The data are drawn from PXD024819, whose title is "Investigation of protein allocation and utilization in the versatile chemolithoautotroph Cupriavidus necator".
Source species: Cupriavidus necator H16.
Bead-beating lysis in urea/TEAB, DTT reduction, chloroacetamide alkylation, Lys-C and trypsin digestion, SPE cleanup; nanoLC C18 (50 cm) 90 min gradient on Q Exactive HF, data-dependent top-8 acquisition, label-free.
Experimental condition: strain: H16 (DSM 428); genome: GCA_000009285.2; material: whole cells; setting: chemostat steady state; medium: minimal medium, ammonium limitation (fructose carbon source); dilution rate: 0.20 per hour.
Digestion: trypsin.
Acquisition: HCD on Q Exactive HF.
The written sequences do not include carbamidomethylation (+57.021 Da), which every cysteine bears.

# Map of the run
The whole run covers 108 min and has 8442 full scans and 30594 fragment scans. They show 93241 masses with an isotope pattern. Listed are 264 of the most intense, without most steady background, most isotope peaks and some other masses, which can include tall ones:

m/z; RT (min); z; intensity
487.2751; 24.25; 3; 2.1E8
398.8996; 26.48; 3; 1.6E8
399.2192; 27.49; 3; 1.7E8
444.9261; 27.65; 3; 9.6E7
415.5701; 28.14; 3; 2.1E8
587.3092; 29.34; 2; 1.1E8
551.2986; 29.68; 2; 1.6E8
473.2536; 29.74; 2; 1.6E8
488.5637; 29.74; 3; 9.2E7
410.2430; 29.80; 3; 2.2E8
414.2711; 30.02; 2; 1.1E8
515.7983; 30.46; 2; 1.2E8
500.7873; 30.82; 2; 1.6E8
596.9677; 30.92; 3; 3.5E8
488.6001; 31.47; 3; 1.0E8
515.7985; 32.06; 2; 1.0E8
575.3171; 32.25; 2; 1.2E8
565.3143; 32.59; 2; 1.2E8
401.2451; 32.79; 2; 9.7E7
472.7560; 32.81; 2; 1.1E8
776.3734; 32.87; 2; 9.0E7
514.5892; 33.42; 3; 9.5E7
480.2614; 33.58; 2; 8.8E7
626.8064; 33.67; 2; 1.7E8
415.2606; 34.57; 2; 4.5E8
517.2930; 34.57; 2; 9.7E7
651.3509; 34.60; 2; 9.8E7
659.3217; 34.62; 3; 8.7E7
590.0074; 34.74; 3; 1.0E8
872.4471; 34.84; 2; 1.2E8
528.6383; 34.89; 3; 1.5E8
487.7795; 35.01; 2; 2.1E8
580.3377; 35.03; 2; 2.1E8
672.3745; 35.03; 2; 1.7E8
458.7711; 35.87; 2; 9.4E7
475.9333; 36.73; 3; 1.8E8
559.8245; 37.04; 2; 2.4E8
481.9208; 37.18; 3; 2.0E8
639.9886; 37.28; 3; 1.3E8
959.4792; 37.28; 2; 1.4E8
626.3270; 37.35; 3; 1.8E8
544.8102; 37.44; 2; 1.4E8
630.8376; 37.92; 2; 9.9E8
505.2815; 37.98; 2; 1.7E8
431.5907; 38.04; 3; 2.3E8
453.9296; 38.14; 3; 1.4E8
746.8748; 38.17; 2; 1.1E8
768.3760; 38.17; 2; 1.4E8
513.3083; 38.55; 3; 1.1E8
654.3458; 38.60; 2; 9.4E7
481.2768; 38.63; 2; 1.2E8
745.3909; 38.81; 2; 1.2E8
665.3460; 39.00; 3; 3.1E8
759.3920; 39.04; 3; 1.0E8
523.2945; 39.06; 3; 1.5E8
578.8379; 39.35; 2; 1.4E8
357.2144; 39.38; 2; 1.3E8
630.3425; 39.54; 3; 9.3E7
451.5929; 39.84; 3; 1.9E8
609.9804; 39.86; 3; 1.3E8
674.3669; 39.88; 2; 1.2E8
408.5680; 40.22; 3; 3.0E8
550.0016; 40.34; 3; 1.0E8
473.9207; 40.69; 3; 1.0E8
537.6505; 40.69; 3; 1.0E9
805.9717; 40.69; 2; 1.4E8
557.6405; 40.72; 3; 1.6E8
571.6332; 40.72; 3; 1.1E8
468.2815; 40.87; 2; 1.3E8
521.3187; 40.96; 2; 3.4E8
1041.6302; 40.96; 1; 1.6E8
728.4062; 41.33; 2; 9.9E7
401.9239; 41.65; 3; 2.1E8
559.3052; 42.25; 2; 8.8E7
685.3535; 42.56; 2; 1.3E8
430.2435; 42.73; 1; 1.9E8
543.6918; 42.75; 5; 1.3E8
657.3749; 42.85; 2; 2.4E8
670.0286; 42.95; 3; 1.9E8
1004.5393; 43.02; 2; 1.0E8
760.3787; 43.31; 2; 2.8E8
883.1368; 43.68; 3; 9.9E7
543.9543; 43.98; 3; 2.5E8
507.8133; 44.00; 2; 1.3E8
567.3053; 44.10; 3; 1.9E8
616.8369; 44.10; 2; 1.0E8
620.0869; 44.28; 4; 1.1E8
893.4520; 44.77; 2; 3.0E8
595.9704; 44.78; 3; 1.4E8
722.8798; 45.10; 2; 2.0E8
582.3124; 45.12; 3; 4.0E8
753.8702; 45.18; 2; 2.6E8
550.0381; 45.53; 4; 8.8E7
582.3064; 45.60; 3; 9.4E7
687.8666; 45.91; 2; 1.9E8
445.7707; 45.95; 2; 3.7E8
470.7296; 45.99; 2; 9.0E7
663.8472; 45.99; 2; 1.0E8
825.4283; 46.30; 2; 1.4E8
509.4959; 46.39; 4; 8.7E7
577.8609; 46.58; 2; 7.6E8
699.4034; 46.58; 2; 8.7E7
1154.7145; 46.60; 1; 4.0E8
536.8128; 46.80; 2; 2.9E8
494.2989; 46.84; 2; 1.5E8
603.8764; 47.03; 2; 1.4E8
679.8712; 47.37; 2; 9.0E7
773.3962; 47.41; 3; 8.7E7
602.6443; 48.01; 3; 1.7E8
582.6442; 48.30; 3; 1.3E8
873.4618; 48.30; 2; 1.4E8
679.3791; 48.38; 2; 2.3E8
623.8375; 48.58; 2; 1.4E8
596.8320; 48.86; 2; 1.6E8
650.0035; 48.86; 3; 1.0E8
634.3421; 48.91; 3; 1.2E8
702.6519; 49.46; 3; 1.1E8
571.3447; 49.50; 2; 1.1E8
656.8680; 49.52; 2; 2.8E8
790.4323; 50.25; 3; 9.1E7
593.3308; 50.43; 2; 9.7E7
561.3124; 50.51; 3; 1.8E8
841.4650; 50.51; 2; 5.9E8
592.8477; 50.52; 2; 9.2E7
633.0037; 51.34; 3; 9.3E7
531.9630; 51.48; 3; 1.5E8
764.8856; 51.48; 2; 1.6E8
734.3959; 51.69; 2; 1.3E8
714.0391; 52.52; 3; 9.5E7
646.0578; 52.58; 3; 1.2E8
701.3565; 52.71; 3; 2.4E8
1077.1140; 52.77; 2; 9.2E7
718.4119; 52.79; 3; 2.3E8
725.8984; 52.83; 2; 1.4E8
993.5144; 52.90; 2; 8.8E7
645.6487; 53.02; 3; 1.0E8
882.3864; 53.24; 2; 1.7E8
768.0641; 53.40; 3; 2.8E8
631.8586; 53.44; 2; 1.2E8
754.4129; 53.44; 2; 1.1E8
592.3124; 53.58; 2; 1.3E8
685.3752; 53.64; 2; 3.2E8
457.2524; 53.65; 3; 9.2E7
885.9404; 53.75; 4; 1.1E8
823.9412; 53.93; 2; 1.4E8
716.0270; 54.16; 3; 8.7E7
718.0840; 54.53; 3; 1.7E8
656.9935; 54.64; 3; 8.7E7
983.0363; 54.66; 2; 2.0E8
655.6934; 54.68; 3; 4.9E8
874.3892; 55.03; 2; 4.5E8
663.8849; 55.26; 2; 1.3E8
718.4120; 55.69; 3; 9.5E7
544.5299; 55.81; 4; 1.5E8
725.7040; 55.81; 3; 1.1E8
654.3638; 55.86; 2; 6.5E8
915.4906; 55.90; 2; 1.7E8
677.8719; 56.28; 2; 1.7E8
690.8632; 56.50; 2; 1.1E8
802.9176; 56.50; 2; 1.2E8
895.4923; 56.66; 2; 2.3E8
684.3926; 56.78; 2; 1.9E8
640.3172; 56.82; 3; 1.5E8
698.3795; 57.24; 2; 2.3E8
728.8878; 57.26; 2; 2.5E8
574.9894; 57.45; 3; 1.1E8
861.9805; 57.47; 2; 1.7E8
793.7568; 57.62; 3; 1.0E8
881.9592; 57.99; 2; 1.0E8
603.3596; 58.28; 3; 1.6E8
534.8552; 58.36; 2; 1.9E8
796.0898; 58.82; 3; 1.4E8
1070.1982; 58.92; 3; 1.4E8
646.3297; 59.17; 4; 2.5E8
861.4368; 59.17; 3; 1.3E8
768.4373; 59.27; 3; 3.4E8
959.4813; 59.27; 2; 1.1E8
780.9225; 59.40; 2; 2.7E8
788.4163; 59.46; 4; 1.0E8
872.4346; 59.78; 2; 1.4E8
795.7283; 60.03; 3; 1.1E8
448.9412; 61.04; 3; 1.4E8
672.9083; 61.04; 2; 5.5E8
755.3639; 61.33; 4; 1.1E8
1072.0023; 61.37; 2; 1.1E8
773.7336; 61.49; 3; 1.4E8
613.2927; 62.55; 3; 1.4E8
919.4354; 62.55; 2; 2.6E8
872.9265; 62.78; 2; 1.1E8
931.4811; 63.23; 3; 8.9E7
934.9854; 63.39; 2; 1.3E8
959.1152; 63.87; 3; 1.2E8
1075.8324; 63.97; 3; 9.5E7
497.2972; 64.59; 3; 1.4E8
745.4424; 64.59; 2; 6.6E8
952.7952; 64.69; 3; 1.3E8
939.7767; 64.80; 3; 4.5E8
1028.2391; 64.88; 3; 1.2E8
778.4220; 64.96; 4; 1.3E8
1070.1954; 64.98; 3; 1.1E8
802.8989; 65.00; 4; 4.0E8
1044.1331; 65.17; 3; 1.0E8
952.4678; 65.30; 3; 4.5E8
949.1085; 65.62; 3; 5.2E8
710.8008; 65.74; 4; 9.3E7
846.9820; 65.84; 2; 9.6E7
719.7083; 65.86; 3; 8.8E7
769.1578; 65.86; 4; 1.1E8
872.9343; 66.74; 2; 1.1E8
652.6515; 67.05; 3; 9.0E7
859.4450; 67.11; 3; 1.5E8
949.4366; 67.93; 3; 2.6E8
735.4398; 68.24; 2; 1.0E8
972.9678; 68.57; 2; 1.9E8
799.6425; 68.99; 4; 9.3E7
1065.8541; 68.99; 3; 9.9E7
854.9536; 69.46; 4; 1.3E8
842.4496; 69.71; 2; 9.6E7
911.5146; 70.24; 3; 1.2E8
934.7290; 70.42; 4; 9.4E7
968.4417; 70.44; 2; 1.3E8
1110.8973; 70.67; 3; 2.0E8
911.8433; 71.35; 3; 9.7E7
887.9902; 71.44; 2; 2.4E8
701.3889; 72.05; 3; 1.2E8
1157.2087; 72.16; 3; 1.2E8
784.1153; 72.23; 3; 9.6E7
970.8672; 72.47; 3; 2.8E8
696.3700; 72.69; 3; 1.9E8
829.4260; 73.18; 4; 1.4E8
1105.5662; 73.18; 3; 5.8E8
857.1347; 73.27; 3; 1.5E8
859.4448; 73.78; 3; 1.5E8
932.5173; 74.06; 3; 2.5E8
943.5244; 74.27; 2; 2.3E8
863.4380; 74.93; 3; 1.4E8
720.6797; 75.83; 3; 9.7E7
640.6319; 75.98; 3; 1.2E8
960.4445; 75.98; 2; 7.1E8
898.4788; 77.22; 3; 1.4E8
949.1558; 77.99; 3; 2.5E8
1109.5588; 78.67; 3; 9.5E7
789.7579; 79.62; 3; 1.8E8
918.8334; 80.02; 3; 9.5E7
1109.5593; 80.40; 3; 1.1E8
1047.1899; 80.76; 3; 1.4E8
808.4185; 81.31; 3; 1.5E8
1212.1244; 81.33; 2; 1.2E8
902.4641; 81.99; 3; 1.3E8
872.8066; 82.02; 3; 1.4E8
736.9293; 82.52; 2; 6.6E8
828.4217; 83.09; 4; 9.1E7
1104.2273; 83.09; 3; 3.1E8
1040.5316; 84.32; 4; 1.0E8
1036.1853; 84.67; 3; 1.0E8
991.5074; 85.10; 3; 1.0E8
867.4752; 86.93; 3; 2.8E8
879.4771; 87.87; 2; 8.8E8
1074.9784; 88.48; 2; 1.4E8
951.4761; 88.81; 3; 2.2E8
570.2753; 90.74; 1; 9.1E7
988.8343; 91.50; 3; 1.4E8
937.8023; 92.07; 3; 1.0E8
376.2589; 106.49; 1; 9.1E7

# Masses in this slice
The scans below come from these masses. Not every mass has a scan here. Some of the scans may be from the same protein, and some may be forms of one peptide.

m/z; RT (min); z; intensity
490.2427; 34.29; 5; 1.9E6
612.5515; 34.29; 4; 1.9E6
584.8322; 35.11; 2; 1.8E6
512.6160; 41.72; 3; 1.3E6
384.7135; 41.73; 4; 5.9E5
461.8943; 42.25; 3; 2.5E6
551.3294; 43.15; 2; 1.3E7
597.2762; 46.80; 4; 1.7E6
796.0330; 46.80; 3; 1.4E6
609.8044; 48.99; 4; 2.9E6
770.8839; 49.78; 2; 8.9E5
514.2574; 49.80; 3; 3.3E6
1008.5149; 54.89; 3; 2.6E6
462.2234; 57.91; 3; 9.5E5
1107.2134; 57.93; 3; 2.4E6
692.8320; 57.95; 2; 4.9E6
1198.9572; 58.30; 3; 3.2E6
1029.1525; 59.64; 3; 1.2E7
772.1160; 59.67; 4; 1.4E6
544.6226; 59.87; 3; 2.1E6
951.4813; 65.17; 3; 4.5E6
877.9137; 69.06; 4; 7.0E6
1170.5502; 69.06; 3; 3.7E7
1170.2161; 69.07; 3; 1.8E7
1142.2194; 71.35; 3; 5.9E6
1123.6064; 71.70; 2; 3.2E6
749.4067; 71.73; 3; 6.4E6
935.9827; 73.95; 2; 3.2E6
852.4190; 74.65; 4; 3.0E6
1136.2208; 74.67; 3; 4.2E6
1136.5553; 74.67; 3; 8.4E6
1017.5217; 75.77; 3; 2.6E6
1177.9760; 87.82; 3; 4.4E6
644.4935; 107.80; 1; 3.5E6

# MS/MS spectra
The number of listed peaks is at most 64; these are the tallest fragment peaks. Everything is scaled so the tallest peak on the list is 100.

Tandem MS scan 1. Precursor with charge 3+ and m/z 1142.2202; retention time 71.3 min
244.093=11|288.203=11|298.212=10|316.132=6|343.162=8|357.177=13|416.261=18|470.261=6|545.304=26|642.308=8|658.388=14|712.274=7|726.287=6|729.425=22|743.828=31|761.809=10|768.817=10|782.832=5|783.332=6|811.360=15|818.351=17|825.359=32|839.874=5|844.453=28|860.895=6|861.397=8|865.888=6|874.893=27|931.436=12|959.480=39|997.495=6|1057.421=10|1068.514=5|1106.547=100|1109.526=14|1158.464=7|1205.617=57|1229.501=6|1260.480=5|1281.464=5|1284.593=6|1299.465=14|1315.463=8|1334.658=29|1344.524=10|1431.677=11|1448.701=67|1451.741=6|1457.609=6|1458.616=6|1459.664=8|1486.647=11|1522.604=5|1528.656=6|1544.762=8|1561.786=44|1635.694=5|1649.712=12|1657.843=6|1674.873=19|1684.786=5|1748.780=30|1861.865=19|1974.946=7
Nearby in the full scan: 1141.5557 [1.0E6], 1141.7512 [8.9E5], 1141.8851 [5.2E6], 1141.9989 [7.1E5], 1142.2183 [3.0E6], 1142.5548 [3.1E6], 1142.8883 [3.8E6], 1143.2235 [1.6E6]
Assignments: y_2 (288.203); y_3 (416.261); y_4 (545.304); y_5 (658.388); y_6 (729.425); y_7 (844.453); y_8 (959.480); y_9 (1106.547); y_10 (1205.617); y_11 (1334.658); y_12 (1448.701); y_13 (1561.786); y_14 (1674.873); b_3 (298.212); b_11 (1068.514); b_13 (1284.593); b_15 (1486.647); b_15²⁺ (743.828); b_16 (1649.712); b_16²⁺ (825.359); b_17 (1748.780); b_17²⁺ (874.893); b_18 (1861.865); b_18²⁺ (931.436); b_19 (1974.946); b_21²⁺ (1109.526); y_12-NH3 (1431.677); y_13-NH3 (1544.762); y_14-NH3 (1657.843); b_17-CH4SO (1684.786); b_17-H2O²⁺ (865.888); int(NE) (244.093); int(NEV) (343.162); int(INE) (357.177); int(IINE) (470.261)
Proposed peptides:
1) LLAAGSEM(ox)AHASESDYVIINEVFDDALEQLR as its M+2 isotope (confidence 99%)

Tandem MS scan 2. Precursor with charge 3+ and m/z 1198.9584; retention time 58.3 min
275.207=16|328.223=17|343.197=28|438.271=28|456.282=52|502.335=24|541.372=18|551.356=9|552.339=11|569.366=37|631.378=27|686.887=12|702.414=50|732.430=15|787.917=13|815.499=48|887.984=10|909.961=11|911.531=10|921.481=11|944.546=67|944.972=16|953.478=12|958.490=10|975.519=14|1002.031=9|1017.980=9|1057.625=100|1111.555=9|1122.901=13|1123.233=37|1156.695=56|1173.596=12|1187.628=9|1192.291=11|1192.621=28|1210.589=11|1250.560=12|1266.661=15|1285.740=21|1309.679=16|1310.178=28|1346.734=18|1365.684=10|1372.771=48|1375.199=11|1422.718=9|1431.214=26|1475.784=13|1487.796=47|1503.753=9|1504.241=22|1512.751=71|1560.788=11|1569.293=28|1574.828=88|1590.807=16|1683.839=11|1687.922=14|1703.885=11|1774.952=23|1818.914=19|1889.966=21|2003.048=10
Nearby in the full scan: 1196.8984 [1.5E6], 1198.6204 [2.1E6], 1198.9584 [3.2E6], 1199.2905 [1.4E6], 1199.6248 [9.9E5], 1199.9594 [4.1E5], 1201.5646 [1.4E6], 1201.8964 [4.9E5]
Assignments: nothing assigned
Proposed peptides: no peptide assigned

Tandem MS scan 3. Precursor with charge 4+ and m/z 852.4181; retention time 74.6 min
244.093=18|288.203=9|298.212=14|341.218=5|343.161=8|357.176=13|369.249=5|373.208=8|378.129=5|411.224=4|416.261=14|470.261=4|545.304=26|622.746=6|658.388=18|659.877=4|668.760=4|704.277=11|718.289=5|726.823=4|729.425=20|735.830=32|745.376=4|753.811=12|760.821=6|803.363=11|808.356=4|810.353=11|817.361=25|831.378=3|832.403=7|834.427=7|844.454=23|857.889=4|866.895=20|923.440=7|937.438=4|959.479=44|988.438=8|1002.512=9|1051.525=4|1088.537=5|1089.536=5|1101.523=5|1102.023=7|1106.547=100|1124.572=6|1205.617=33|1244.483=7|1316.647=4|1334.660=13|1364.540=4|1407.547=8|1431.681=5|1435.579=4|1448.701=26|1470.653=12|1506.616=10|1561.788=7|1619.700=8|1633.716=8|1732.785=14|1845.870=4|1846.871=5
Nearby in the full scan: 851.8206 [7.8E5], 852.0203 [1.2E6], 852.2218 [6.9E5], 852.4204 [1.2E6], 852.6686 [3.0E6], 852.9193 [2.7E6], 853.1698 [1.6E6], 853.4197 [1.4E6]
Assignments: y_2 (288.203); y_3 (416.261); y_4 (545.304); y_5 (658.388); y_6 (729.425); y_7 (844.454); y_8 (959.479); y_9 (1106.547); y_10 (1205.617); y_11 (1334.660); y_12 (1448.701); y_13 (1561.788); b_3 (298.212); b_4 (369.249); b_15 (1470.653); b_15²⁺ (735.830); b_16 (1633.716); b_16²⁺ (817.361); b_17 (1732.785); b_17²⁺ (866.895); b_18 (1845.870); b_18²⁺ (923.440); b_21²⁺ (1101.523); b_27²⁺ (1431.681); y_9-H2O (1088.537); y_11-H2O (1316.647); b_15-H2O²⁺ (726.823); b_16-H2O²⁺ (808.356); b_17-H2O²⁺ (857.889); int(NE) (244.093); int(IIN) (341.218); int(NEV) (343.161); int(INE) (357.176); int(FDD) (378.129); int(IINE) (470.261); y_9-H2O isotope (1089.536); b_21²⁺ isotope (1102.023); b_18 isotope (1846.871)
Proposed peptides:
1) LLAAGSEMAHASESDYVIINEVFDDALEQLR (confidence 99%)

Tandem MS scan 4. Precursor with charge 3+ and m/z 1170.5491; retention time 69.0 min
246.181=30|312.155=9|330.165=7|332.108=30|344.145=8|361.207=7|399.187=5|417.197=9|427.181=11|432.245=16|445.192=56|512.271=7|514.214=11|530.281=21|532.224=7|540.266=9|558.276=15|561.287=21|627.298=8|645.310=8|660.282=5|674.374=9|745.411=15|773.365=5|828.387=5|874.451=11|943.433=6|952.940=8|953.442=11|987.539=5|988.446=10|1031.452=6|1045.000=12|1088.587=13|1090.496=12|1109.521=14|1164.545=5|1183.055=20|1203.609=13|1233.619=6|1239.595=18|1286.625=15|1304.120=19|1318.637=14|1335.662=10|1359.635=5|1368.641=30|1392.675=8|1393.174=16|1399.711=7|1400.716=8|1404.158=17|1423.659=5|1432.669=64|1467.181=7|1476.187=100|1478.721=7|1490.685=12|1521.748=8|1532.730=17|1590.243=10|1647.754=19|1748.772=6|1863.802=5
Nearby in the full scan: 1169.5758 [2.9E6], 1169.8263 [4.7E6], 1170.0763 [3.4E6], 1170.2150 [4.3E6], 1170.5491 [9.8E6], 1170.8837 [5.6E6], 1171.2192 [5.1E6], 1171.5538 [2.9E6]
Assignments: y_2 (246.181); y_3 (361.207); y_4 (432.245); y_5 (561.287); y_6 (674.374); y_7 (745.411); y_8 (874.451); y_9 (987.539); y_10 (1088.587); y_11 (1203.609); y_12 (1318.637); y_14 (1490.685); y_16 (1748.772); y_17²⁺ (952.940); y_19²⁺ (1045.000); y_20²⁺ (1109.521); y_21²⁺ (1183.055); y_22²⁺ (1239.595); y_23²⁺ (1304.120); y_24²⁺ (1368.641); y_25²⁺ (1404.158); y_26²⁺ (1432.669); y_27²⁺ (1476.187); y_28²⁺ (1532.730); y_29²⁺ (1590.243); y_30²⁺ (1647.754); b_3 (330.165); b_4 (445.192); b_5 (558.276); b_6 (645.310); b_8 (773.365); b_10 (1031.452); y_24-H2O²⁺ (1359.635); y_26-H2O²⁺ (1423.659); y_27-H2O²⁺ (1467.181); b_3-H2O (312.155); b_4-H2O (427.181); b_5-H2O (540.266); b_6-H2O (627.298); a_4 (417.197); a_5 (530.281); p-NH3³⁺ (1164.545); int(TDD) (332.108); int(DDL) (344.145); y_17²⁺ isotope (953.442)
Proposed peptides:
1) LTDDLSGAEELFELAREEGDDDTLEAIEADVK as its M+1 isotope (confidence 99%)

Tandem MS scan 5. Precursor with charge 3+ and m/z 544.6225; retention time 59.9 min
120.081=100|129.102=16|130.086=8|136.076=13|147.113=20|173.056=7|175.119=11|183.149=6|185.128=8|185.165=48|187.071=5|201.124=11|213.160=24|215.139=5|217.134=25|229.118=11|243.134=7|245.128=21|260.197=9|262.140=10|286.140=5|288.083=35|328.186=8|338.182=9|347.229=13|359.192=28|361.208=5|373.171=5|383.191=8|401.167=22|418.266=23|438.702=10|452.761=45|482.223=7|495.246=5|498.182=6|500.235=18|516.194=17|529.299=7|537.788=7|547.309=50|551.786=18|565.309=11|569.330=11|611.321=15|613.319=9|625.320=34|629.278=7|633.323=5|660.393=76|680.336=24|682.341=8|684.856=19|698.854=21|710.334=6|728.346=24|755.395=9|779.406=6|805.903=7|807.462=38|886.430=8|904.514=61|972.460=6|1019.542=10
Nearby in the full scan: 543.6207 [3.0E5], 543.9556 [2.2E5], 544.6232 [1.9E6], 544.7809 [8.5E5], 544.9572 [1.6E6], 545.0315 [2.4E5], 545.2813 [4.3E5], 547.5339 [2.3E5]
Assignments: y_1 (147.113); y_2 (260.197); y_3 (347.229); y_4 (418.266); y_5 (547.309); y_6 (660.393); y_7 (807.462); y_8 (904.514); y_8²⁺ (452.761); y_9 (1019.542); b_2 (213.160); b_3 (328.186); b_5 (500.235); b_6 (613.319); b_7 (728.346); b_9 (972.460); y_1-H2O (129.102); y_1-NH3 (130.086); y_4-NH3²⁺ (201.124); y_5-H2O (529.299); b_5-H2O (482.223); b_7-H2O (710.334); a_2 (185.165); int(DG) (173.056); int(IE-CO) (215.139); int(PF-CO) (217.134); int(LD) (229.118); int(IE) (243.134); int(PF) (245.128); int(LDG) (286.140); int(DGD) (288.083); int(LDGD) (401.167); immonium F (120.081)
Proposed peptides:
1) VLDGDLDPFIEASLK (confidence 99%)

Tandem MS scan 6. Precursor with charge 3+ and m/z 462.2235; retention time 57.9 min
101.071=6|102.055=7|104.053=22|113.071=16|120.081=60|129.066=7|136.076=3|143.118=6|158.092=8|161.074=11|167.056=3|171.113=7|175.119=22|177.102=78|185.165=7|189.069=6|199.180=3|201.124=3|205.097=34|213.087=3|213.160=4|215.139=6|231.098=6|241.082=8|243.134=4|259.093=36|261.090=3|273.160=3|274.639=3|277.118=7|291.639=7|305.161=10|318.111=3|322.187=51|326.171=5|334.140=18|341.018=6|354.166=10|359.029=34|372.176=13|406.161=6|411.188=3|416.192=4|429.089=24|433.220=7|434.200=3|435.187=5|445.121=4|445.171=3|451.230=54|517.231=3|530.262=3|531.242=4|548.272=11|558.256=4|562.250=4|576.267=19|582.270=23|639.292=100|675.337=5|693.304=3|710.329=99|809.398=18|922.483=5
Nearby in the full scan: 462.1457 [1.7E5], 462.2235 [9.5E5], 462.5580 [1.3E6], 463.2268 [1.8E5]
Assignments: y_1 (175.119); y_2 (322.187); y_3 (451.230); y_4 (582.270); y_4²⁺ (291.639); y_5 (639.292); y_6 (710.329); y_7 (809.398); y_8 (922.483); b_2 (205.097); b_3 (334.140); b_5 (576.267); b_6 (675.337); y_1-NH3 (158.092); y_2-NH3 (305.161); y_3-H2O (433.220); y_3-NH3 (434.200); y_6-NH3 (693.304); b_4-H2O (445.171); b_5-H2O (558.256); a_2 (177.102); a_5 (548.272); int(AG-CO) (101.071); int(AG) (129.066); int(VA-CO) (143.118); int(GM-CO) (161.074); int(VA) (171.113); int(IV-CO) (185.165); int(GM) (189.069); int(IV) (213.160); int(EI-CO) (215.139); int(EE-CO) (231.098); int(EE-H2O) (241.082); int(EI) (243.134); int(EE) (259.093); int(ME) (261.090); int(FE) (277.118); int(GME) (318.111); int(EEI-H2O) (354.166); int(EEI) (372.176); int(FEE) (406.161); immonium E (102.055); immonium M (104.053); immonium F (120.081)
Proposed peptides:
1) GFEEIVAGMEFR (confidence 99%)

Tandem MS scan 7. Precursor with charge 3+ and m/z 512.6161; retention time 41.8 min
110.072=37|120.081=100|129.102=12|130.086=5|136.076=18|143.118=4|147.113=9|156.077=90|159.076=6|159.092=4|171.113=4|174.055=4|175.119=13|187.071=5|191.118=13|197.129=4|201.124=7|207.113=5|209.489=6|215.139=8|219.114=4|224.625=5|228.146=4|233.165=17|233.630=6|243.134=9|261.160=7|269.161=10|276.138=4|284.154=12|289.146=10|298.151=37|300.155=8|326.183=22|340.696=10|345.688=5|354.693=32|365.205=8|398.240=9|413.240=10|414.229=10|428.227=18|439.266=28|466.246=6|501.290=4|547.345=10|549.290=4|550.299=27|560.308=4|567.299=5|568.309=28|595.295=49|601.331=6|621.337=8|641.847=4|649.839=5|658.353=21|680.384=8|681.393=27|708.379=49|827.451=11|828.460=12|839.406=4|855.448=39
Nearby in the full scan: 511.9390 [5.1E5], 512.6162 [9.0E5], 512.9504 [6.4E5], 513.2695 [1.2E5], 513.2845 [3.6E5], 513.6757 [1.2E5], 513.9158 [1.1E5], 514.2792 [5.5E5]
Assignments: y_1 (156.077); y_2 (269.161); y_3 (326.183); y_4 (439.266); y_5 (568.309); y_6 (681.393); y_7 (828.460); b_2 (228.146); b_3 (365.205); b_4²⁺ (233.630); b_5 (595.295); b_5²⁺ (298.151); b_6 (708.379); b_6²⁺ (354.693); b_7 (855.448); b_7²⁺ (428.227); b_9²⁺ (549.290); y_5-H2O (550.299); b_4-H2O²⁺ (224.625); b_5-H2O²⁺ (289.146); b_6-H2O²⁺ (345.688); a_5 (567.299); a_6 (680.384); a_7 (827.451); int(LG-CO) (143.118); int(LG) (171.113); int(EL-CO) (215.139); int(LF-CO) (233.165); int(EL) (243.134); int(LF) (261.160); int(ELG) (300.155); int(IELG) (413.240); immonium H (110.072); immonium F (120.081)
Proposed peptides:
1) ARHTELFIELGIH (confidence 99%)

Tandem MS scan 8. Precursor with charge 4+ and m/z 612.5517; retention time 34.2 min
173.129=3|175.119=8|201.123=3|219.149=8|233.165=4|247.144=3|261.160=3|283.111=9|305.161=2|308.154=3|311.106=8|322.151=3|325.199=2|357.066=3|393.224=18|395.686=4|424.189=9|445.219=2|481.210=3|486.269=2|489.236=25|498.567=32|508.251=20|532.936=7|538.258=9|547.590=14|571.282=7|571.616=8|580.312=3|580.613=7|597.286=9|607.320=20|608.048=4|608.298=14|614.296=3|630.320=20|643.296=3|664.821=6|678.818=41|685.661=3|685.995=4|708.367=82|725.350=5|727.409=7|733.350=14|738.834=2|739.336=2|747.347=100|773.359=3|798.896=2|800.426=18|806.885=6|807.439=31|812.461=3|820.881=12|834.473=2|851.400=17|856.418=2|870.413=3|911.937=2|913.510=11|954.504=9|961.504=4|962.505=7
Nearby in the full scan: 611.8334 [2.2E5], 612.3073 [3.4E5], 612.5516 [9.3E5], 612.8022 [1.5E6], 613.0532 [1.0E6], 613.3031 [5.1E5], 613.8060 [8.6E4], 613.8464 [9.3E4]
Assignments: y_1 (175.119); y_3 (393.224); y_4 (508.251); y_5 (607.320); y_6 (708.367); y_7 (807.439); y_8 (954.504); y_13²⁺ (798.896); y_13³⁺ (532.936); y_14²⁺ (856.418); y_14³⁺ (571.282); b_3 (325.199); b_8 (851.400); b_11²⁺ (597.286); b_12²⁺ (678.818); b_13²⁺ (747.347); b_13³⁺ (498.567); b_14²⁺ (820.881); b_14³⁺ (547.590); b_15²⁺ (870.413); b_15³⁺ (580.613); b_16³⁺ (614.296); b_18³⁺ (685.661); y_2-NH3 (305.161); b_13-NH3²⁺ (738.834); b_16-H2O²⁺ (911.937); p-H2O⁴⁺ (608.048); p-NH3⁴⁺ (608.298); int(VT-CO) (173.129); int(VT) (201.123); int(FV-CO) (219.149); int(FV) (247.144); y_14³⁺ isotope (571.616); b_18³⁺ isotope (685.995); b_13-NH3²⁺ isotope (739.336)
Proposed peptides:
1) APRPGEQDGREYHFVTVDAFR (confidence 99%)

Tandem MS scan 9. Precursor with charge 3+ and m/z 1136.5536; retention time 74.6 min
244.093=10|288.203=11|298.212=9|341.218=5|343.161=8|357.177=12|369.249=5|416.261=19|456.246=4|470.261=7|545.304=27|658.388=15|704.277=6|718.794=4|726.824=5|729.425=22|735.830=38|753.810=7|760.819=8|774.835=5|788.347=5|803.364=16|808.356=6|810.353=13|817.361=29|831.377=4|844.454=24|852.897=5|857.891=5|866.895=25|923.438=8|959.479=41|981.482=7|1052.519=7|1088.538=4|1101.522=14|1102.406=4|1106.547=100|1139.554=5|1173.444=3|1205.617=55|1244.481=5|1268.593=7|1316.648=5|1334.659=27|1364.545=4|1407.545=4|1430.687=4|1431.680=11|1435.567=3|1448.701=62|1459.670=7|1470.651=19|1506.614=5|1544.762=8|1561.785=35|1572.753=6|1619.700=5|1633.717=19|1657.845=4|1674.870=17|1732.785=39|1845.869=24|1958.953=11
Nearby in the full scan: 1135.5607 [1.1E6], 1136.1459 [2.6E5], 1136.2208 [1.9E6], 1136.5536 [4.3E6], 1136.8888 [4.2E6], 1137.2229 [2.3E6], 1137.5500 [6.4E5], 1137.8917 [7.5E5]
Assignments: y_2 (288.203); y_3 (416.261); y_4 (545.304); y_5 (658.388); y_6 (729.425); y_7 (844.454); y_8 (959.479); y_9 (1106.547); y_10 (1205.617); y_11 (1334.659); y_12 (1448.701); y_13 (1561.785); y_14 (1674.870); b_3 (298.212); b_4 (369.249); b_10 (981.482); b_11 (1052.519); b_12 (1139.554); b_13 (1268.593); b_15 (1470.651); b_15²⁺ (735.830); b_16 (1633.717); b_16²⁺ (817.361); b_17 (1732.785); b_17²⁺ (866.895); b_18 (1845.869); b_18²⁺ (923.438); b_19 (1958.953); b_21²⁺ (1101.522); b_27²⁺ (1431.680); y_9-H2O (1088.538); y_11-H2O (1316.648); y_12-H2O (1430.687); y_13-NH3 (1544.762); y_14-NH3 (1657.845); b_15-H2O²⁺ (726.824); b_16-H2O²⁺ (808.356); b_17-H2O²⁺ (857.891); int(NE) (244.093); int(IIN) (341.218); int(NEV) (343.161); int(INE) (357.177); int(INEV) (456.246); int(IINE) (470.261)
Proposed peptides:
1) LLAAGSEMAHASESDYVIINEVFDDALEQLR as its M+1 isotope (confidence 99%)

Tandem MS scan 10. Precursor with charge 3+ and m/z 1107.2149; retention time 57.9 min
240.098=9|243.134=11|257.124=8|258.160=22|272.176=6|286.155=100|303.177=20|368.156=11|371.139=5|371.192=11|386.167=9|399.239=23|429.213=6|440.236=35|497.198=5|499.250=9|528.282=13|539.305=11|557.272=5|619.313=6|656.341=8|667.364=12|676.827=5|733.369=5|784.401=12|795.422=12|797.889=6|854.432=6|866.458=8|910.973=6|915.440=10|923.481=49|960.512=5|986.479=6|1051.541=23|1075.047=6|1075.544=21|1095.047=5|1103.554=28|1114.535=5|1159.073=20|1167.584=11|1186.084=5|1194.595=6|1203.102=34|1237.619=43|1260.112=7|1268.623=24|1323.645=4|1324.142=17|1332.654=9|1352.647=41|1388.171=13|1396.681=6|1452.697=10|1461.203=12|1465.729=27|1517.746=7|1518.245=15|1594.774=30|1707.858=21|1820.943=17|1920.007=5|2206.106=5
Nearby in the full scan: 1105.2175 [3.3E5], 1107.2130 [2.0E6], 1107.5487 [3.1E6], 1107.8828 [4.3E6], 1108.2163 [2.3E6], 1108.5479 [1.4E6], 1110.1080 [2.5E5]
Assignments: y_2 (303.177); y_3 (440.236); y_4 (539.305); y_5 (667.364); y_6 (795.422); y_7 (866.458); y_8 (923.481); y_9 (1051.541); y_10 (1237.619); y_10²⁺ (619.313); y_11 (1352.647); y_11²⁺ (676.827); y_12 (1465.729); y_12²⁺ (733.369); y_13 (1594.774); y_13²⁺ (797.889); y_14 (1707.858); y_14²⁺ (854.432); y_15 (1820.943); y_15²⁺ (910.973); y_16 (1920.007); y_16²⁺ (960.512); y_18²⁺ (1075.047); y_19 (2206.106); y_19²⁺ (1103.554); y_20²⁺ (1167.584); y_21²⁺ (1203.102); y_22²⁺ (1268.623); y_23²⁺ (1332.654); y_24²⁺ (1396.681); y_25²⁺ (1461.203); y_26²⁺ (1517.746); b_2 (286.155); b_3 (399.239); b_4 (528.282); b_5 (656.341); b_6 (784.401); b_7 (915.440); b_8 (986.479); b_9 (1114.535); y_19-NH3²⁺ (1095.047); y_20-NH3²⁺ (1159.073); y_21-NH3²⁺ (1194.595); y_22-NH3²⁺ (1260.112); y_23-H2O²⁺ (1323.645); y_23-NH3²⁺ (1324.142); y_24-NH3²⁺ (1388.171); y_25-NH3²⁺ (1452.697); a_2 (258.160); int(IE) (243.134); int(QQ) (257.124); int(EQQ-H2O) (368.156); int(IEQ) (371.192); int(EQQ) (386.167); int(WIE) (429.213); int(IEQQ) (499.250); int(WIEQ) (557.272); y_26²⁺ isotope (1518.245)
Proposed peptides:
1) VWIEQQMAQGNDVLLEIDWQGAQQVHQR (confidence 99%)

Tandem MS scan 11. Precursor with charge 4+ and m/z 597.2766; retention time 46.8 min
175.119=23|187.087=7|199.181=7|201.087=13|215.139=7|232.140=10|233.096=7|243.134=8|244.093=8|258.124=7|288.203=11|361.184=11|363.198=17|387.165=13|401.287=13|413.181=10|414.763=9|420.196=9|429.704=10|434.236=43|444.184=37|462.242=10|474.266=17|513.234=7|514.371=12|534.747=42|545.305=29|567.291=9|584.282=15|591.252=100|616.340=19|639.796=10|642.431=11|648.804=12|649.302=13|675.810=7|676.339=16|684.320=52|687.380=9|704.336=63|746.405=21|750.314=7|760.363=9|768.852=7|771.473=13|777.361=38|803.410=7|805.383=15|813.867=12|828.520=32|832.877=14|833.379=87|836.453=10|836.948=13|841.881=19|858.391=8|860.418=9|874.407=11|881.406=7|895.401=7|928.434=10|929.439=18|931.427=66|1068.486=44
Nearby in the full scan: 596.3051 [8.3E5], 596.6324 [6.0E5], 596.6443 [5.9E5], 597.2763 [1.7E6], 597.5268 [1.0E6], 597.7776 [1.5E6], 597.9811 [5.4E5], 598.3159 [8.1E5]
Assignments: y_1 (175.119); y_3 (363.198); y_4 (434.236); y_6 (760.363); y_7 (874.407); y_8 (931.427); y_9 (1068.486); y_9²⁺ (534.747); y_10²⁺ (584.282); y_11²⁺ (648.804); y_12²⁺ (684.320); y_13²⁺ (777.361); y_14²⁺ (841.881); b_4 (444.184); b_5 (591.252); b_6 (704.336); b_7 (833.379); b_14²⁺ (813.867); b_15²⁺ (895.401); y_11-H2O²⁺ (639.796); y_12-NH3²⁺ (675.810); y_13-NH3²⁺ (768.852); y_14-H2O²⁺ (832.877); a_6 (676.339); a_7 (805.383); int(AE) (201.087); int(LE-CO) (215.139); int(LE) (243.134); int(WA) (258.124); int(EWA) (387.165); y_11²⁺ isotope (649.302)
Proposed peptides:
1) DRGDFLEWAEVHGNYYATSR (confidence 99%)

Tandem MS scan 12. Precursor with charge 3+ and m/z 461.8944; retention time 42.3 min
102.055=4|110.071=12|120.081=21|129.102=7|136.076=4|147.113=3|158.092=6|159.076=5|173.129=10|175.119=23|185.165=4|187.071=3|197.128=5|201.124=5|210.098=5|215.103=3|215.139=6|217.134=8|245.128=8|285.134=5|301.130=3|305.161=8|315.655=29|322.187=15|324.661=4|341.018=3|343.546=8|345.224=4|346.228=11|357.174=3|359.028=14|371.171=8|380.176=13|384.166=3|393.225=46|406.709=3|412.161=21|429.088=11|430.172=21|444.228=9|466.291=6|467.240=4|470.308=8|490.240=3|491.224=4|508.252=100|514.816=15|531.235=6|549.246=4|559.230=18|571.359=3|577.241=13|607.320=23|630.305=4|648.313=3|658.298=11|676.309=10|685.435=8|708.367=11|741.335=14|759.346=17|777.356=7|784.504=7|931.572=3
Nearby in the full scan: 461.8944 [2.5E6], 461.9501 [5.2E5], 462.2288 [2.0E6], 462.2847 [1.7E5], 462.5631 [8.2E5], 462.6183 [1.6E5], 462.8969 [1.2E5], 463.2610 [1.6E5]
Relative to scan 8, this peptide measures about 1063.52 Da lighter. Shared peaks include that scan's y_1, y_3, y_4, y_5 and y_6.
Assignments: y_1 (175.119); y_2 (322.187); y_3 (393.225); y_4 (508.252); y_5 (607.320); y_6 (708.367); b_3 (430.172); b_4 (577.241); b_5 (676.309); b_6 (777.356); y_1-NH3 (158.092); y_2-NH3 (305.161); y_4-H2O (490.240); y_4-NH3 (491.224); b_3-H2O (412.161); b_4-H2O (559.230); b_5-H2O (658.298); b_6-H2O (759.346); b_6-H2O²⁺ (380.176); a_1 (102.055); a_4 (549.246); a_5 (648.313); int(DA-CO) (159.076); int(VT-CO) (173.129); int(DA) (187.071); int(VT) (201.124); int(VD) (215.103); int(HF) (285.134); int(YH) (301.130); immonium H (110.071); immonium F (120.081); immonium Y (136.076)
Proposed peptides:
1) EYHFVTVDAFR (confidence 99%)

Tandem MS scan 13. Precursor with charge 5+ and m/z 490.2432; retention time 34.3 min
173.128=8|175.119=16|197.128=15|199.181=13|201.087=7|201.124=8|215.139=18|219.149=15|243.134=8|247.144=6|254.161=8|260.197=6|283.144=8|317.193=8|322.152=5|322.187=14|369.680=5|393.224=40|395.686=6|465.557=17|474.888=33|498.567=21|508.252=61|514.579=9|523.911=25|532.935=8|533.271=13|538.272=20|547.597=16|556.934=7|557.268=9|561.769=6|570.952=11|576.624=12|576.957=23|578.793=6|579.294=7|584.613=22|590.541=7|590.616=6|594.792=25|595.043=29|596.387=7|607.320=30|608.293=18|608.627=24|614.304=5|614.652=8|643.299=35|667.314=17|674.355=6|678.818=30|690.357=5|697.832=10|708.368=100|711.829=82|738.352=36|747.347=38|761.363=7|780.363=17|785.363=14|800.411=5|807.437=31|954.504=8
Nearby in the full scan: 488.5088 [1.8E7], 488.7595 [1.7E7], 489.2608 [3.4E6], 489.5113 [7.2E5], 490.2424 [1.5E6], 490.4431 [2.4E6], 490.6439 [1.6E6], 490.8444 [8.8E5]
Same neutral mass as scan 8, in a different charge state and at about the same time. Shared peaks include scan 8's y_1, y_3, y_4, y_5, y_6, y_7, y_8 and y_13³⁺.
Assignments: y_1 (175.119); y_2 (322.187); y_3 (393.224); y_4 (508.252); y_5 (607.320); y_6 (708.368); y_7 (807.437); y_8 (954.504); y_13³⁺ (532.935); b_12²⁺ (678.818); b_13²⁺ (747.347); b_13³⁺ (498.567); y_6-H2O (690.357); int(VT-CO) (173.128); int(VT) (201.124); int(FV-CO) (219.149); int(FV) (247.144); int(PR) (254.161); y_13³⁺ isotope (533.271)
Proposed peptides:
1) APRPGEQDGREYHFVTVDAFR (confidence 99%)

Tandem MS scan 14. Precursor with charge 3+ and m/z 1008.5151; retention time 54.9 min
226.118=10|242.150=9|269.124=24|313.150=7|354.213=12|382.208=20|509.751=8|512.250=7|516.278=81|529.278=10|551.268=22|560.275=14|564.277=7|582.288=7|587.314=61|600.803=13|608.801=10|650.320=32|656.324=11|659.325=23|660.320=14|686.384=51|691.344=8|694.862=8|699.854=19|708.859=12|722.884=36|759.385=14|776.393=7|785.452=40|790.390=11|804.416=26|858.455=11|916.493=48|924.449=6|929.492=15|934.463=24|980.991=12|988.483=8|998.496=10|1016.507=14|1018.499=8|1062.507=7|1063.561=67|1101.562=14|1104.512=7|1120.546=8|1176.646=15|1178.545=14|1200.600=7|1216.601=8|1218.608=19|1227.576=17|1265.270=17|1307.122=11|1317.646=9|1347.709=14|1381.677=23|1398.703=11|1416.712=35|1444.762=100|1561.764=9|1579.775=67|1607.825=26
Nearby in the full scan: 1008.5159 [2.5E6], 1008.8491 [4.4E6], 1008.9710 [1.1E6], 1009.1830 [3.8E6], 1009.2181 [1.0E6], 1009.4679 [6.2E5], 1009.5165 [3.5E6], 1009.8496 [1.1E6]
Assignments: y_6 (516.278); y_7 (587.314); y_8 (686.384); y_9 (785.452); y_10 (916.493); y_11 (1063.561); y_12 (1176.646); y_14 (1347.709); y_15 (1444.762); y_15²⁺ (722.884); y_16 (1607.825); y_16²⁺ (804.416); b_6 (582.288); b_10 (988.483); b_11 (1101.562); b_12 (1216.601); b_12²⁺ (608.801); b_13 (1317.646); b_13²⁺ (659.325); b_14 (1416.712); b_14²⁺ (708.859); b_15 (1579.775); b_15²⁺ (790.390); b_18²⁺ (924.449); b_19²⁺ (980.991); b_6-H2O (564.277); b_13-H2O²⁺ (650.320); b_14-H2O (1398.703); b_14-H2O²⁺ (699.854); b_15-H2O (1561.764); int(PQ) (226.118); int(PGN) (269.124); int(PQS) (313.150); int(PGNL) (382.208); int(PGNLF) (529.278); int(PGNLFM) (660.320)
Proposed peptides:
1) PTPQSAPHTAIDTVYPGNLFMVVAPSGAGK (confidence 99%)

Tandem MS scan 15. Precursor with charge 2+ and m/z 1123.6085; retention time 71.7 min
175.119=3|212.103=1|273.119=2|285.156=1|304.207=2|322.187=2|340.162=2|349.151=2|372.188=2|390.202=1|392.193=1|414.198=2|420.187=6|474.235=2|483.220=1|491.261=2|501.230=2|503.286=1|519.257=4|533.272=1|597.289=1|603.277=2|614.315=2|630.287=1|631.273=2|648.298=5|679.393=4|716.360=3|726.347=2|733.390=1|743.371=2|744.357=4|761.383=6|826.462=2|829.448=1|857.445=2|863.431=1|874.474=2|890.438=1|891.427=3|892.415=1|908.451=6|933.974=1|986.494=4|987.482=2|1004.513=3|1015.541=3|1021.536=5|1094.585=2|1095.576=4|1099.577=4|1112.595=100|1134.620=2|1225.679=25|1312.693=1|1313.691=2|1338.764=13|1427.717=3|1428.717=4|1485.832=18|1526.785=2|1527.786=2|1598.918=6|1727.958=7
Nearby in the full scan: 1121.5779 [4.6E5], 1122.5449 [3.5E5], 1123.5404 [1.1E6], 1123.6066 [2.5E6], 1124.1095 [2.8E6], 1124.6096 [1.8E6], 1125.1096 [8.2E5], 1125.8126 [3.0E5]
Assignments: y_1 (175.119); y_9 (1015.541); y_10 (1112.595); y_11 (1225.679); y_12 (1338.764); y_13 (1485.832); y_14 (1598.918); y_15 (1727.958); b_3 (349.151); b_4 (420.187); b_5 (519.257); b_6 (648.298); b_7 (761.383); b_8 (908.451); b_9 (1021.536); b_10 (1134.620); y_10-H2O (1094.585); y_10-NH3 (1095.576); b_6-H2O (630.287); b_6-NH3 (631.273); b_7-H2O (743.371); b_7-NH3 (744.357); b_8-H2O (890.438); b_8-NH3 (891.427); b_9-NH3 (1004.513); a_4 (392.193); a_5 (491.261); a_7 (733.390); int(SNA) (273.119); int(NAV) (285.156); int(SNAV) (372.188); int(EIF) (390.202); int(NAVE) (414.198); int(EIFI) (503.286)
Proposed peptides:
1) FSNAVEIFILPPSLTALEER (confidence 99%)

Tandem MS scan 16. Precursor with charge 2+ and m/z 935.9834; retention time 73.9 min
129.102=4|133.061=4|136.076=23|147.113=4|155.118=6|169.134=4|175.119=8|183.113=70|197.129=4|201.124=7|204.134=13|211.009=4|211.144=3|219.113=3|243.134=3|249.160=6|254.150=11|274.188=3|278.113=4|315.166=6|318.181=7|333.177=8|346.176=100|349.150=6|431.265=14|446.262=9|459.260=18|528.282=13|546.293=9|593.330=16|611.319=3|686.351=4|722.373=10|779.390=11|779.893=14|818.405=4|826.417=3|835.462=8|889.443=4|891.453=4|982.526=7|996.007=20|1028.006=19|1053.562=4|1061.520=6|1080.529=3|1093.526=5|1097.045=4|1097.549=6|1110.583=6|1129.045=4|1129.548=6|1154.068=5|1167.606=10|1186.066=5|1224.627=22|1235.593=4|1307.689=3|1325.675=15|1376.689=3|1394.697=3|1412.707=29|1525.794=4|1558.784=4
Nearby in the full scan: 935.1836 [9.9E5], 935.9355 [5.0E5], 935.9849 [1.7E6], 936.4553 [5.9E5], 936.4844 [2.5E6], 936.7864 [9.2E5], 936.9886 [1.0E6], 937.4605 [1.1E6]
Assignments: nothing assigned
Proposed peptides: unidentified

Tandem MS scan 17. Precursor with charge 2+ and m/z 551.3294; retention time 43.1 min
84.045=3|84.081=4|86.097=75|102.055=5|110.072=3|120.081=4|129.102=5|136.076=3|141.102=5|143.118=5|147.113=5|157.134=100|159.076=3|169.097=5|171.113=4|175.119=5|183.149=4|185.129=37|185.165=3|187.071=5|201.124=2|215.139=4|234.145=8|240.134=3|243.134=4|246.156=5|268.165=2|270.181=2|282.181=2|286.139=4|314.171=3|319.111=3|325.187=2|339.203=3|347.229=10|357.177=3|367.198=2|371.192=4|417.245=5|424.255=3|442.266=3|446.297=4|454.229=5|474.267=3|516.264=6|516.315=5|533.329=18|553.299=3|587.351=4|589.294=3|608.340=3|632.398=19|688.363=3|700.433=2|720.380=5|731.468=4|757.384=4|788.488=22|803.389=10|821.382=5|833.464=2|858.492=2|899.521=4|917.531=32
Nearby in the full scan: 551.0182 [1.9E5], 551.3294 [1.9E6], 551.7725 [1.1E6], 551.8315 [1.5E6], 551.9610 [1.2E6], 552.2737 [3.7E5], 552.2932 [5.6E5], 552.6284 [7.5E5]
Assignments: y_1 (147.113); y_2 (234.145); y_3 (347.229); y_4 (446.297); y_5 (533.329); y_6 (632.398); y_7 (731.468); y_8 (788.488); y_9 (917.531); b_2 (185.129); b_3 (314.171); b_4 (371.192); y_1-H2O (129.102); y_9-H2O (899.521); a_2 (157.134); int(EG-CO) (159.076); int(EG) (187.071); int(LS) (201.124); int(IE-CO) (215.139); int(IE) (243.134); int(EGV) (286.139); immonium E-H2O (84.045); immonium K-NH3 (84.081); immonium L/I (86.097); immonium E (102.055)
Proposed peptides:
1) AIEGVVSVLSK (confidence 99%)

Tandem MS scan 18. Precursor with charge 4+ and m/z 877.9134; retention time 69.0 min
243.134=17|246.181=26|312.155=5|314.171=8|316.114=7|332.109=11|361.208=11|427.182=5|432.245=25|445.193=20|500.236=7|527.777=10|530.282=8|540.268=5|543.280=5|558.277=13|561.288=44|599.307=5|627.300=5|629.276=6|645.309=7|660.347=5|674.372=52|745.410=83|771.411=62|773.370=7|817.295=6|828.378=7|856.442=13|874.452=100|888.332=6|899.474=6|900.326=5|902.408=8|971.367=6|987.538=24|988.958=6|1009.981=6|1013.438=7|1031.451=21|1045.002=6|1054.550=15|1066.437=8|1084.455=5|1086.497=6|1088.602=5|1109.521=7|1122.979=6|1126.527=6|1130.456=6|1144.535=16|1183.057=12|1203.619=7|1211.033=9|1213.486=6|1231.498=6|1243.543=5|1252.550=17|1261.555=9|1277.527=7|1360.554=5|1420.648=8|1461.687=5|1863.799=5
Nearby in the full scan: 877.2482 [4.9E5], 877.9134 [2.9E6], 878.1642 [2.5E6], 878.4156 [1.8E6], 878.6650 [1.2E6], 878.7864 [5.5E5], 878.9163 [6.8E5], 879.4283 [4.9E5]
Assignments: y_2 (246.181); y_3 (361.208); y_4 (432.245); y_5 (561.288); y_6 (674.372); y_7 (745.410); y_8 (874.452); y_9 (987.538); y_11 (1203.619); y_19²⁺ (1045.002); y_20²⁺ (1109.521); y_21²⁺ (1183.057); b_4 (445.193); b_5 (558.277); b_6 (645.309); b_8 (773.370); b_9 (902.408); b_10 (1031.451); b_11 (1144.535); b_13 (1420.648); b_18²⁺ (1009.981); b_22²⁺ (1211.033); b_23²⁺ (1261.555); y_5-H2O (543.280); y_8-H2O (856.442); b_3-H2O (312.155); b_4-H2O (427.182); b_5-H2O (540.268); b_6-H2O (627.300); b_10-H2O (1013.438); b_11-H2O (1126.527); b_23-H2O²⁺ (1252.550); a_5 (530.282); int(EL) (243.134); int(ELA) (314.171); int(EEG) (316.114); int(TDD) (332.109)
Proposed peptides:
1) LTDDLSGAEELFELAREEGDDDTLEAIEADVK (confidence 99%)

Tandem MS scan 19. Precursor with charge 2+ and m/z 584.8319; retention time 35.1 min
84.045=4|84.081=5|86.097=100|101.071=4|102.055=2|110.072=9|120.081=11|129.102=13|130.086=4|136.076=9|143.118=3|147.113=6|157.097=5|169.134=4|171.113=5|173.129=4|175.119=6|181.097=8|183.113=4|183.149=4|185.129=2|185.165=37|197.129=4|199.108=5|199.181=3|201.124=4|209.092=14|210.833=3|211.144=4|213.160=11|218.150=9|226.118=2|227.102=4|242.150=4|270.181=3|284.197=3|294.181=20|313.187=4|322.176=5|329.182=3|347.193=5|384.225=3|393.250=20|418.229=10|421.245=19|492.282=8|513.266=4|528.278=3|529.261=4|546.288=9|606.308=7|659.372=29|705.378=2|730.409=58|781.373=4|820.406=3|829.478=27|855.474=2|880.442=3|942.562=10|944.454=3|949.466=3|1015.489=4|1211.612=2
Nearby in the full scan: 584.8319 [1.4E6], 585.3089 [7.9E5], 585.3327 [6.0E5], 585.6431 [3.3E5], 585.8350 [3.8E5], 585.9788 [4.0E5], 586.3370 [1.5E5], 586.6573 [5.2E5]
Assignments: y_1 (147.113); y_2 (218.150); y_3 (347.193); y_4 (418.229); y_5 (546.288); y_6 (659.372); y_7 (730.409); y_8 (829.478); y_9 (942.562); b_2 (227.102); y_1-H2O (129.102); y_1-NH3 (130.086); y_2-NH3 (201.124); y_3-H2O (329.182); y_5-H2O (528.278); y_5-NH3 (529.261); b_2-H2O (209.092); b_3-H2O (322.176); b_4-H2O (421.245); b_5-H2O (492.282); a_1 (102.055); a_2 (199.108); int(VA-CO) (143.118); int(VA) (171.113); int(PI-CO) (183.149); int(AL) (185.129); int(PI) (211.144); int(LQ) (242.150); int(IVA) (284.197); int(ALQ) (313.187); int(ALQA) (384.225); immonium E-H2O (84.045); immonium K-NH3 (84.081); immonium L/I (86.097); immonium Q (101.071)
Proposed peptides:
1) EPIVALQAEAK (confidence 99%)
Looks chimeric with: LVGVSSPVAAAELHEM(ox)K, charge 3, m/z 585.31; its peaks: b_2 (213.160); b_3 (270.181); y_8 (944.454); y_9 (1015.489); y_11 (1211.612)

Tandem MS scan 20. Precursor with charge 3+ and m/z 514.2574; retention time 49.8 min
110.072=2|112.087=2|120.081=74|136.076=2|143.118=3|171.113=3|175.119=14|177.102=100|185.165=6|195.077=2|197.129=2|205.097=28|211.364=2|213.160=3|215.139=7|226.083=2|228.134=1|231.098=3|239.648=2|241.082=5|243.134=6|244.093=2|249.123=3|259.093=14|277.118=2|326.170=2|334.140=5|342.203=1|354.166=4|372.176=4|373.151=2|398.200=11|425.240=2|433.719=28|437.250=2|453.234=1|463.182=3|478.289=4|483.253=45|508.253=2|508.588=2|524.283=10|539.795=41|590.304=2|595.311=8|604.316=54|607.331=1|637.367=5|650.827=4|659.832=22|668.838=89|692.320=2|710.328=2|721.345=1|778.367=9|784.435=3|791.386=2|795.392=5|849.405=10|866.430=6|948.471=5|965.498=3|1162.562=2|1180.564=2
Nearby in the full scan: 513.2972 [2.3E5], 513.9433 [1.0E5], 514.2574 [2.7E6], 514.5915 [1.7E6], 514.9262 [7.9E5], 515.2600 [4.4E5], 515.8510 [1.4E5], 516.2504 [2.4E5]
Compared with scan 6, the neutral mass is about 156.10 Da heavier. Shared peaks include that scan's b_2, b_3 and y_1. Moved by the same mass: that scan's y_2 to 478.289 (y_3 here), y_3 to 607.331 (y_4 here), y_5 to 795.392 (y_6 here), y_6 to 866.430 (y_7 here), y_7 to 965.498 (y_8 here).
Assignments: y_1 (175.119); y_3 (478.289); y_3²⁺ (239.648); y_4 (607.331); y_6 (795.392); y_6²⁺ (398.200); y_7 (866.430); y_7²⁺ (433.719); y_8 (965.498); y_8²⁺ (483.253); y_9²⁺ (539.795); y_10²⁺ (604.316); y_11²⁺ (668.838); b_2 (205.097); b_3 (334.140); b_4 (463.182); y_4-NH3 (590.304); y_5-NH3 (721.345); y_6-NH3 (778.367); y_7-NH3 (849.405); y_8-NH3 (948.471); y_10-H2O²⁺ (595.311); y_11-H2O²⁺ (659.832); a_2 (177.102); p-H2O³⁺ (508.253); int(VA-CO) (143.118); int(VA) (171.113); int(IV-CO) (185.165); int(IV) (213.160); int(EI-CO) (215.139); int(VAG) (228.134); int(EE-CO) (231.098); int(EE-H2O) (241.082); int(EI) (243.134); int(FE-CO) (249.123); int(EE) (259.093); int(FE) (277.118); int(EIV) (342.203); int(EEI-H2O) (354.166); int(EEI) (372.176); immonium R-NH3 (112.087); immonium F (120.081); p-H2O³⁺ isotope (508.588)
Proposed peptides:
1) GFEEIVAGMEFRR (confidence 99%)

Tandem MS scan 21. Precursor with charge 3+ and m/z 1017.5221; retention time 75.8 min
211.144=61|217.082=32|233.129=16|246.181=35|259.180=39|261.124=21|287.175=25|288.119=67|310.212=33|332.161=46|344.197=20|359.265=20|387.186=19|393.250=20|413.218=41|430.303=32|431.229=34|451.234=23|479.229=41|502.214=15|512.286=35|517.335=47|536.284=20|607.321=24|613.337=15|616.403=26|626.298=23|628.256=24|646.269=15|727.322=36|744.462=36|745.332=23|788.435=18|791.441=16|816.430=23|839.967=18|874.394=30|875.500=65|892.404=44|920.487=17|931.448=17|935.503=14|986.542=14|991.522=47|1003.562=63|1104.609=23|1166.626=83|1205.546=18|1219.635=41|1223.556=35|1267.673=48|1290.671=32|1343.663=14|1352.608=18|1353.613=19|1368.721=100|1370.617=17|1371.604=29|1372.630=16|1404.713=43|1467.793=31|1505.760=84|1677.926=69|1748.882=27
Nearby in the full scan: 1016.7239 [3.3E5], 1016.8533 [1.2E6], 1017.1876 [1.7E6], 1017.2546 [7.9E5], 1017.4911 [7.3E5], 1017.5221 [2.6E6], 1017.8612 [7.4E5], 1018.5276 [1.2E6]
Assignments: y_2 (246.181); y_3 (359.265); y_4 (430.303); y_5 (517.335); y_6 (616.403); y_7 (744.462); y_8 (875.500); y_9 (1003.562); y_10 (1166.626); y_11 (1267.673); y_12 (1368.721); y_13 (1467.793); y_15 (1677.926); b_2 (217.082); b_3 (288.119); b_4 (387.186); b_5 (502.214); b_7 (646.269); b_8 (745.332); b_9 (892.404); b_12 (1223.556); b_13 (1370.617); y_9-NH3 (986.542); b_7-H2O (628.256); b_8-H2O (727.322); b_9-H2O (874.394); b_12-H2O (1205.546); b_13-H2O (1352.608); int(PL) (211.144); int(PY-CO) (233.129); int(PY) (261.124); int(PLV) (310.212); int(PYA) (332.161); int(VFP) (344.197); int(SVFP) (431.229); int(FPYA) (479.229); b_13-H2O isotope (1353.613)
Proposed peptides:
1) TDAVDGSVFPYAFPLVTTYQMQVSAIVK as its M+3 isotope (confidence 99%)

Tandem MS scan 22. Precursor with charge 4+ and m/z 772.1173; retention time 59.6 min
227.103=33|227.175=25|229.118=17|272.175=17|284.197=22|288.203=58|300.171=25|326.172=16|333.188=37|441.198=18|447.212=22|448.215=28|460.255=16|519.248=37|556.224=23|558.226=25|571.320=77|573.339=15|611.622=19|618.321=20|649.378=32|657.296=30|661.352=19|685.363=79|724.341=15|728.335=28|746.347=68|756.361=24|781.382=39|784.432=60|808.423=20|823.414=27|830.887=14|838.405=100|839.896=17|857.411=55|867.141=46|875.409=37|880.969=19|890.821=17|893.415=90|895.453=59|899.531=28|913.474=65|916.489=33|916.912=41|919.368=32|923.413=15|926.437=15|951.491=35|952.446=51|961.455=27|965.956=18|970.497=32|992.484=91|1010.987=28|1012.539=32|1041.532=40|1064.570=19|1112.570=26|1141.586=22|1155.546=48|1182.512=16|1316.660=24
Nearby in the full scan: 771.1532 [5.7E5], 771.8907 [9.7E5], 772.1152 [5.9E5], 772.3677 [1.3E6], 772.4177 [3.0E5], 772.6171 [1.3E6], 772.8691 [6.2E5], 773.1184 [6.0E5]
Assignments: y_2 (288.203); y_5 (571.320); y_6 (685.363); y_7 (784.432); y_8 (913.474); y_9 (1012.539); y_10 (1141.586); y_17²⁺ (965.956); b_7 (746.347); b_8 (893.415); b_8²⁺ (447.212); b_9 (992.484); b_10 (1155.546); b_7-H2O (728.335); b_8-H2O (875.409); int(PEV) (326.172); int(PEVD) (441.198); int(PEVDD) (556.224)
Proposed peptides:
1) HTSFSSVFVYPEVDDSFEVEVNPADLR (confidence 90%)

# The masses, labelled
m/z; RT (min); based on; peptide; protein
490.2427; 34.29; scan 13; APRPGEQDGREYHFVTVDAFR; gmk
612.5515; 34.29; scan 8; APRPGEQDGREYHFVTVDAFR; gmk
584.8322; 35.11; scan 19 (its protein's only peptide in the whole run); EPIVALQAEAK; ABC transporter permease (Q0KEY1) (rests on one peptide)
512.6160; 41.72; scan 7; ARHTELFIELGIH; gmk
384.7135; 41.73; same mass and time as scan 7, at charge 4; ARHTELFIELGIH; gmk
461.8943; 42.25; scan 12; EYHFVTVDAFR; gmk
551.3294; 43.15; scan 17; AIEGVVSVLSK; prfB
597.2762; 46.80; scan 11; DRGDFLEWAEVHGNYYATSR; gmk
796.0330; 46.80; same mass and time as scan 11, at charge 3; DRGDFLEWAEVHGNYYATSR; gmk
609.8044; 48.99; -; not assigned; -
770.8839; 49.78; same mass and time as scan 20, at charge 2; GFEEIVAGMEFRR; prfB
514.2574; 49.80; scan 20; GFEEIVAGMEFRR; prfB
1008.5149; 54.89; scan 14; PTPQSAPHTAIDTVYPGNLFMVVAPSGAGK; gmk
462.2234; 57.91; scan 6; GFEEIVAGMEFR; prfB
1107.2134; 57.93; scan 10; VWIEQQMAQGNDVLLEIDWQGAQQVHQR; gmk
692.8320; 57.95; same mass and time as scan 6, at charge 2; GFEEIVAGMEFR; prfB
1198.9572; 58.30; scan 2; not assigned; -
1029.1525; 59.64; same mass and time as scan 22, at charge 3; HTSFSSVFVYPEVDDSFEVEVNPADLR; prfB
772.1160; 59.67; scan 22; HTSFSSVFVYPEVDDSFEVEVNPADLR; prfB
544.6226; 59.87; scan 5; VLDGDLDPFIEASLK; prfB
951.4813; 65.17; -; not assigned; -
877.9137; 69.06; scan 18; LTDDLSGAEELFELAREEGDDDTLEAIEADVK; prfB
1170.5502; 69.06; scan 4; LTDDLSGAEELFELAREEGDDDTLEAIEADVK as its M+1 isotope; prfB
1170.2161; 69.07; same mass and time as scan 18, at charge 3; LTDDLSGAEELFELAREEGDDDTLEAIEADVK; prfB
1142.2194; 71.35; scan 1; LLAAGSEM(ox)AHASESDYVIINEVFDDALEQLR as its M+2 isotope; gmk
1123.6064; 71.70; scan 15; FSNAVEIFILPPSLTALEER; gmk
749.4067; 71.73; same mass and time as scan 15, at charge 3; FSNAVEIFILPPSLTALEER; gmk
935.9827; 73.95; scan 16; not assigned; -
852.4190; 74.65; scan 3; LLAAGSEMAHASESDYVIINEVFDDALEQLR; gmk
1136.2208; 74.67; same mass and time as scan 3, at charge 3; LLAAGSEMAHASESDYVIINEVFDDALEQLR; gmk
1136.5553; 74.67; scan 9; LLAAGSEMAHASESDYVIINEVFDDALEQLR as its M+1 isotope; gmk
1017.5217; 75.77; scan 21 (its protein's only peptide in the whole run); TDAVDGSVFPYAFPLVTTYQMQVSAIVK as its M+3 isotope; ABC transporter permease (Q0KEY1) (rests on one peptide)
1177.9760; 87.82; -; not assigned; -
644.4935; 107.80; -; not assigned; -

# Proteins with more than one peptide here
- Scans 1, 3, 7, 8, 9, 10, 11, 12, 13, 14 and 15: 8 peptides of Guanylate kinase (gmk, Q0KD23). These scans cover residues 3-32, 56-76, 80-147, 163-193 and 208-220 of its 220 residues.
- Scans 4, 5, 6, 17, 18, 20 and 22: 6 peptides of Peptide chain release factor 2 (prfB, A0AAE5ZBJ8). These scans cover residues 64-119, 216-242 and 350-364 of its 367 residues.
- Scans 19 and 21: 2 peptides of ABC transporter permease (H16_A0289, Q0KEY1). These scans cover residues 140-167 and 194-204 of its 445 residues.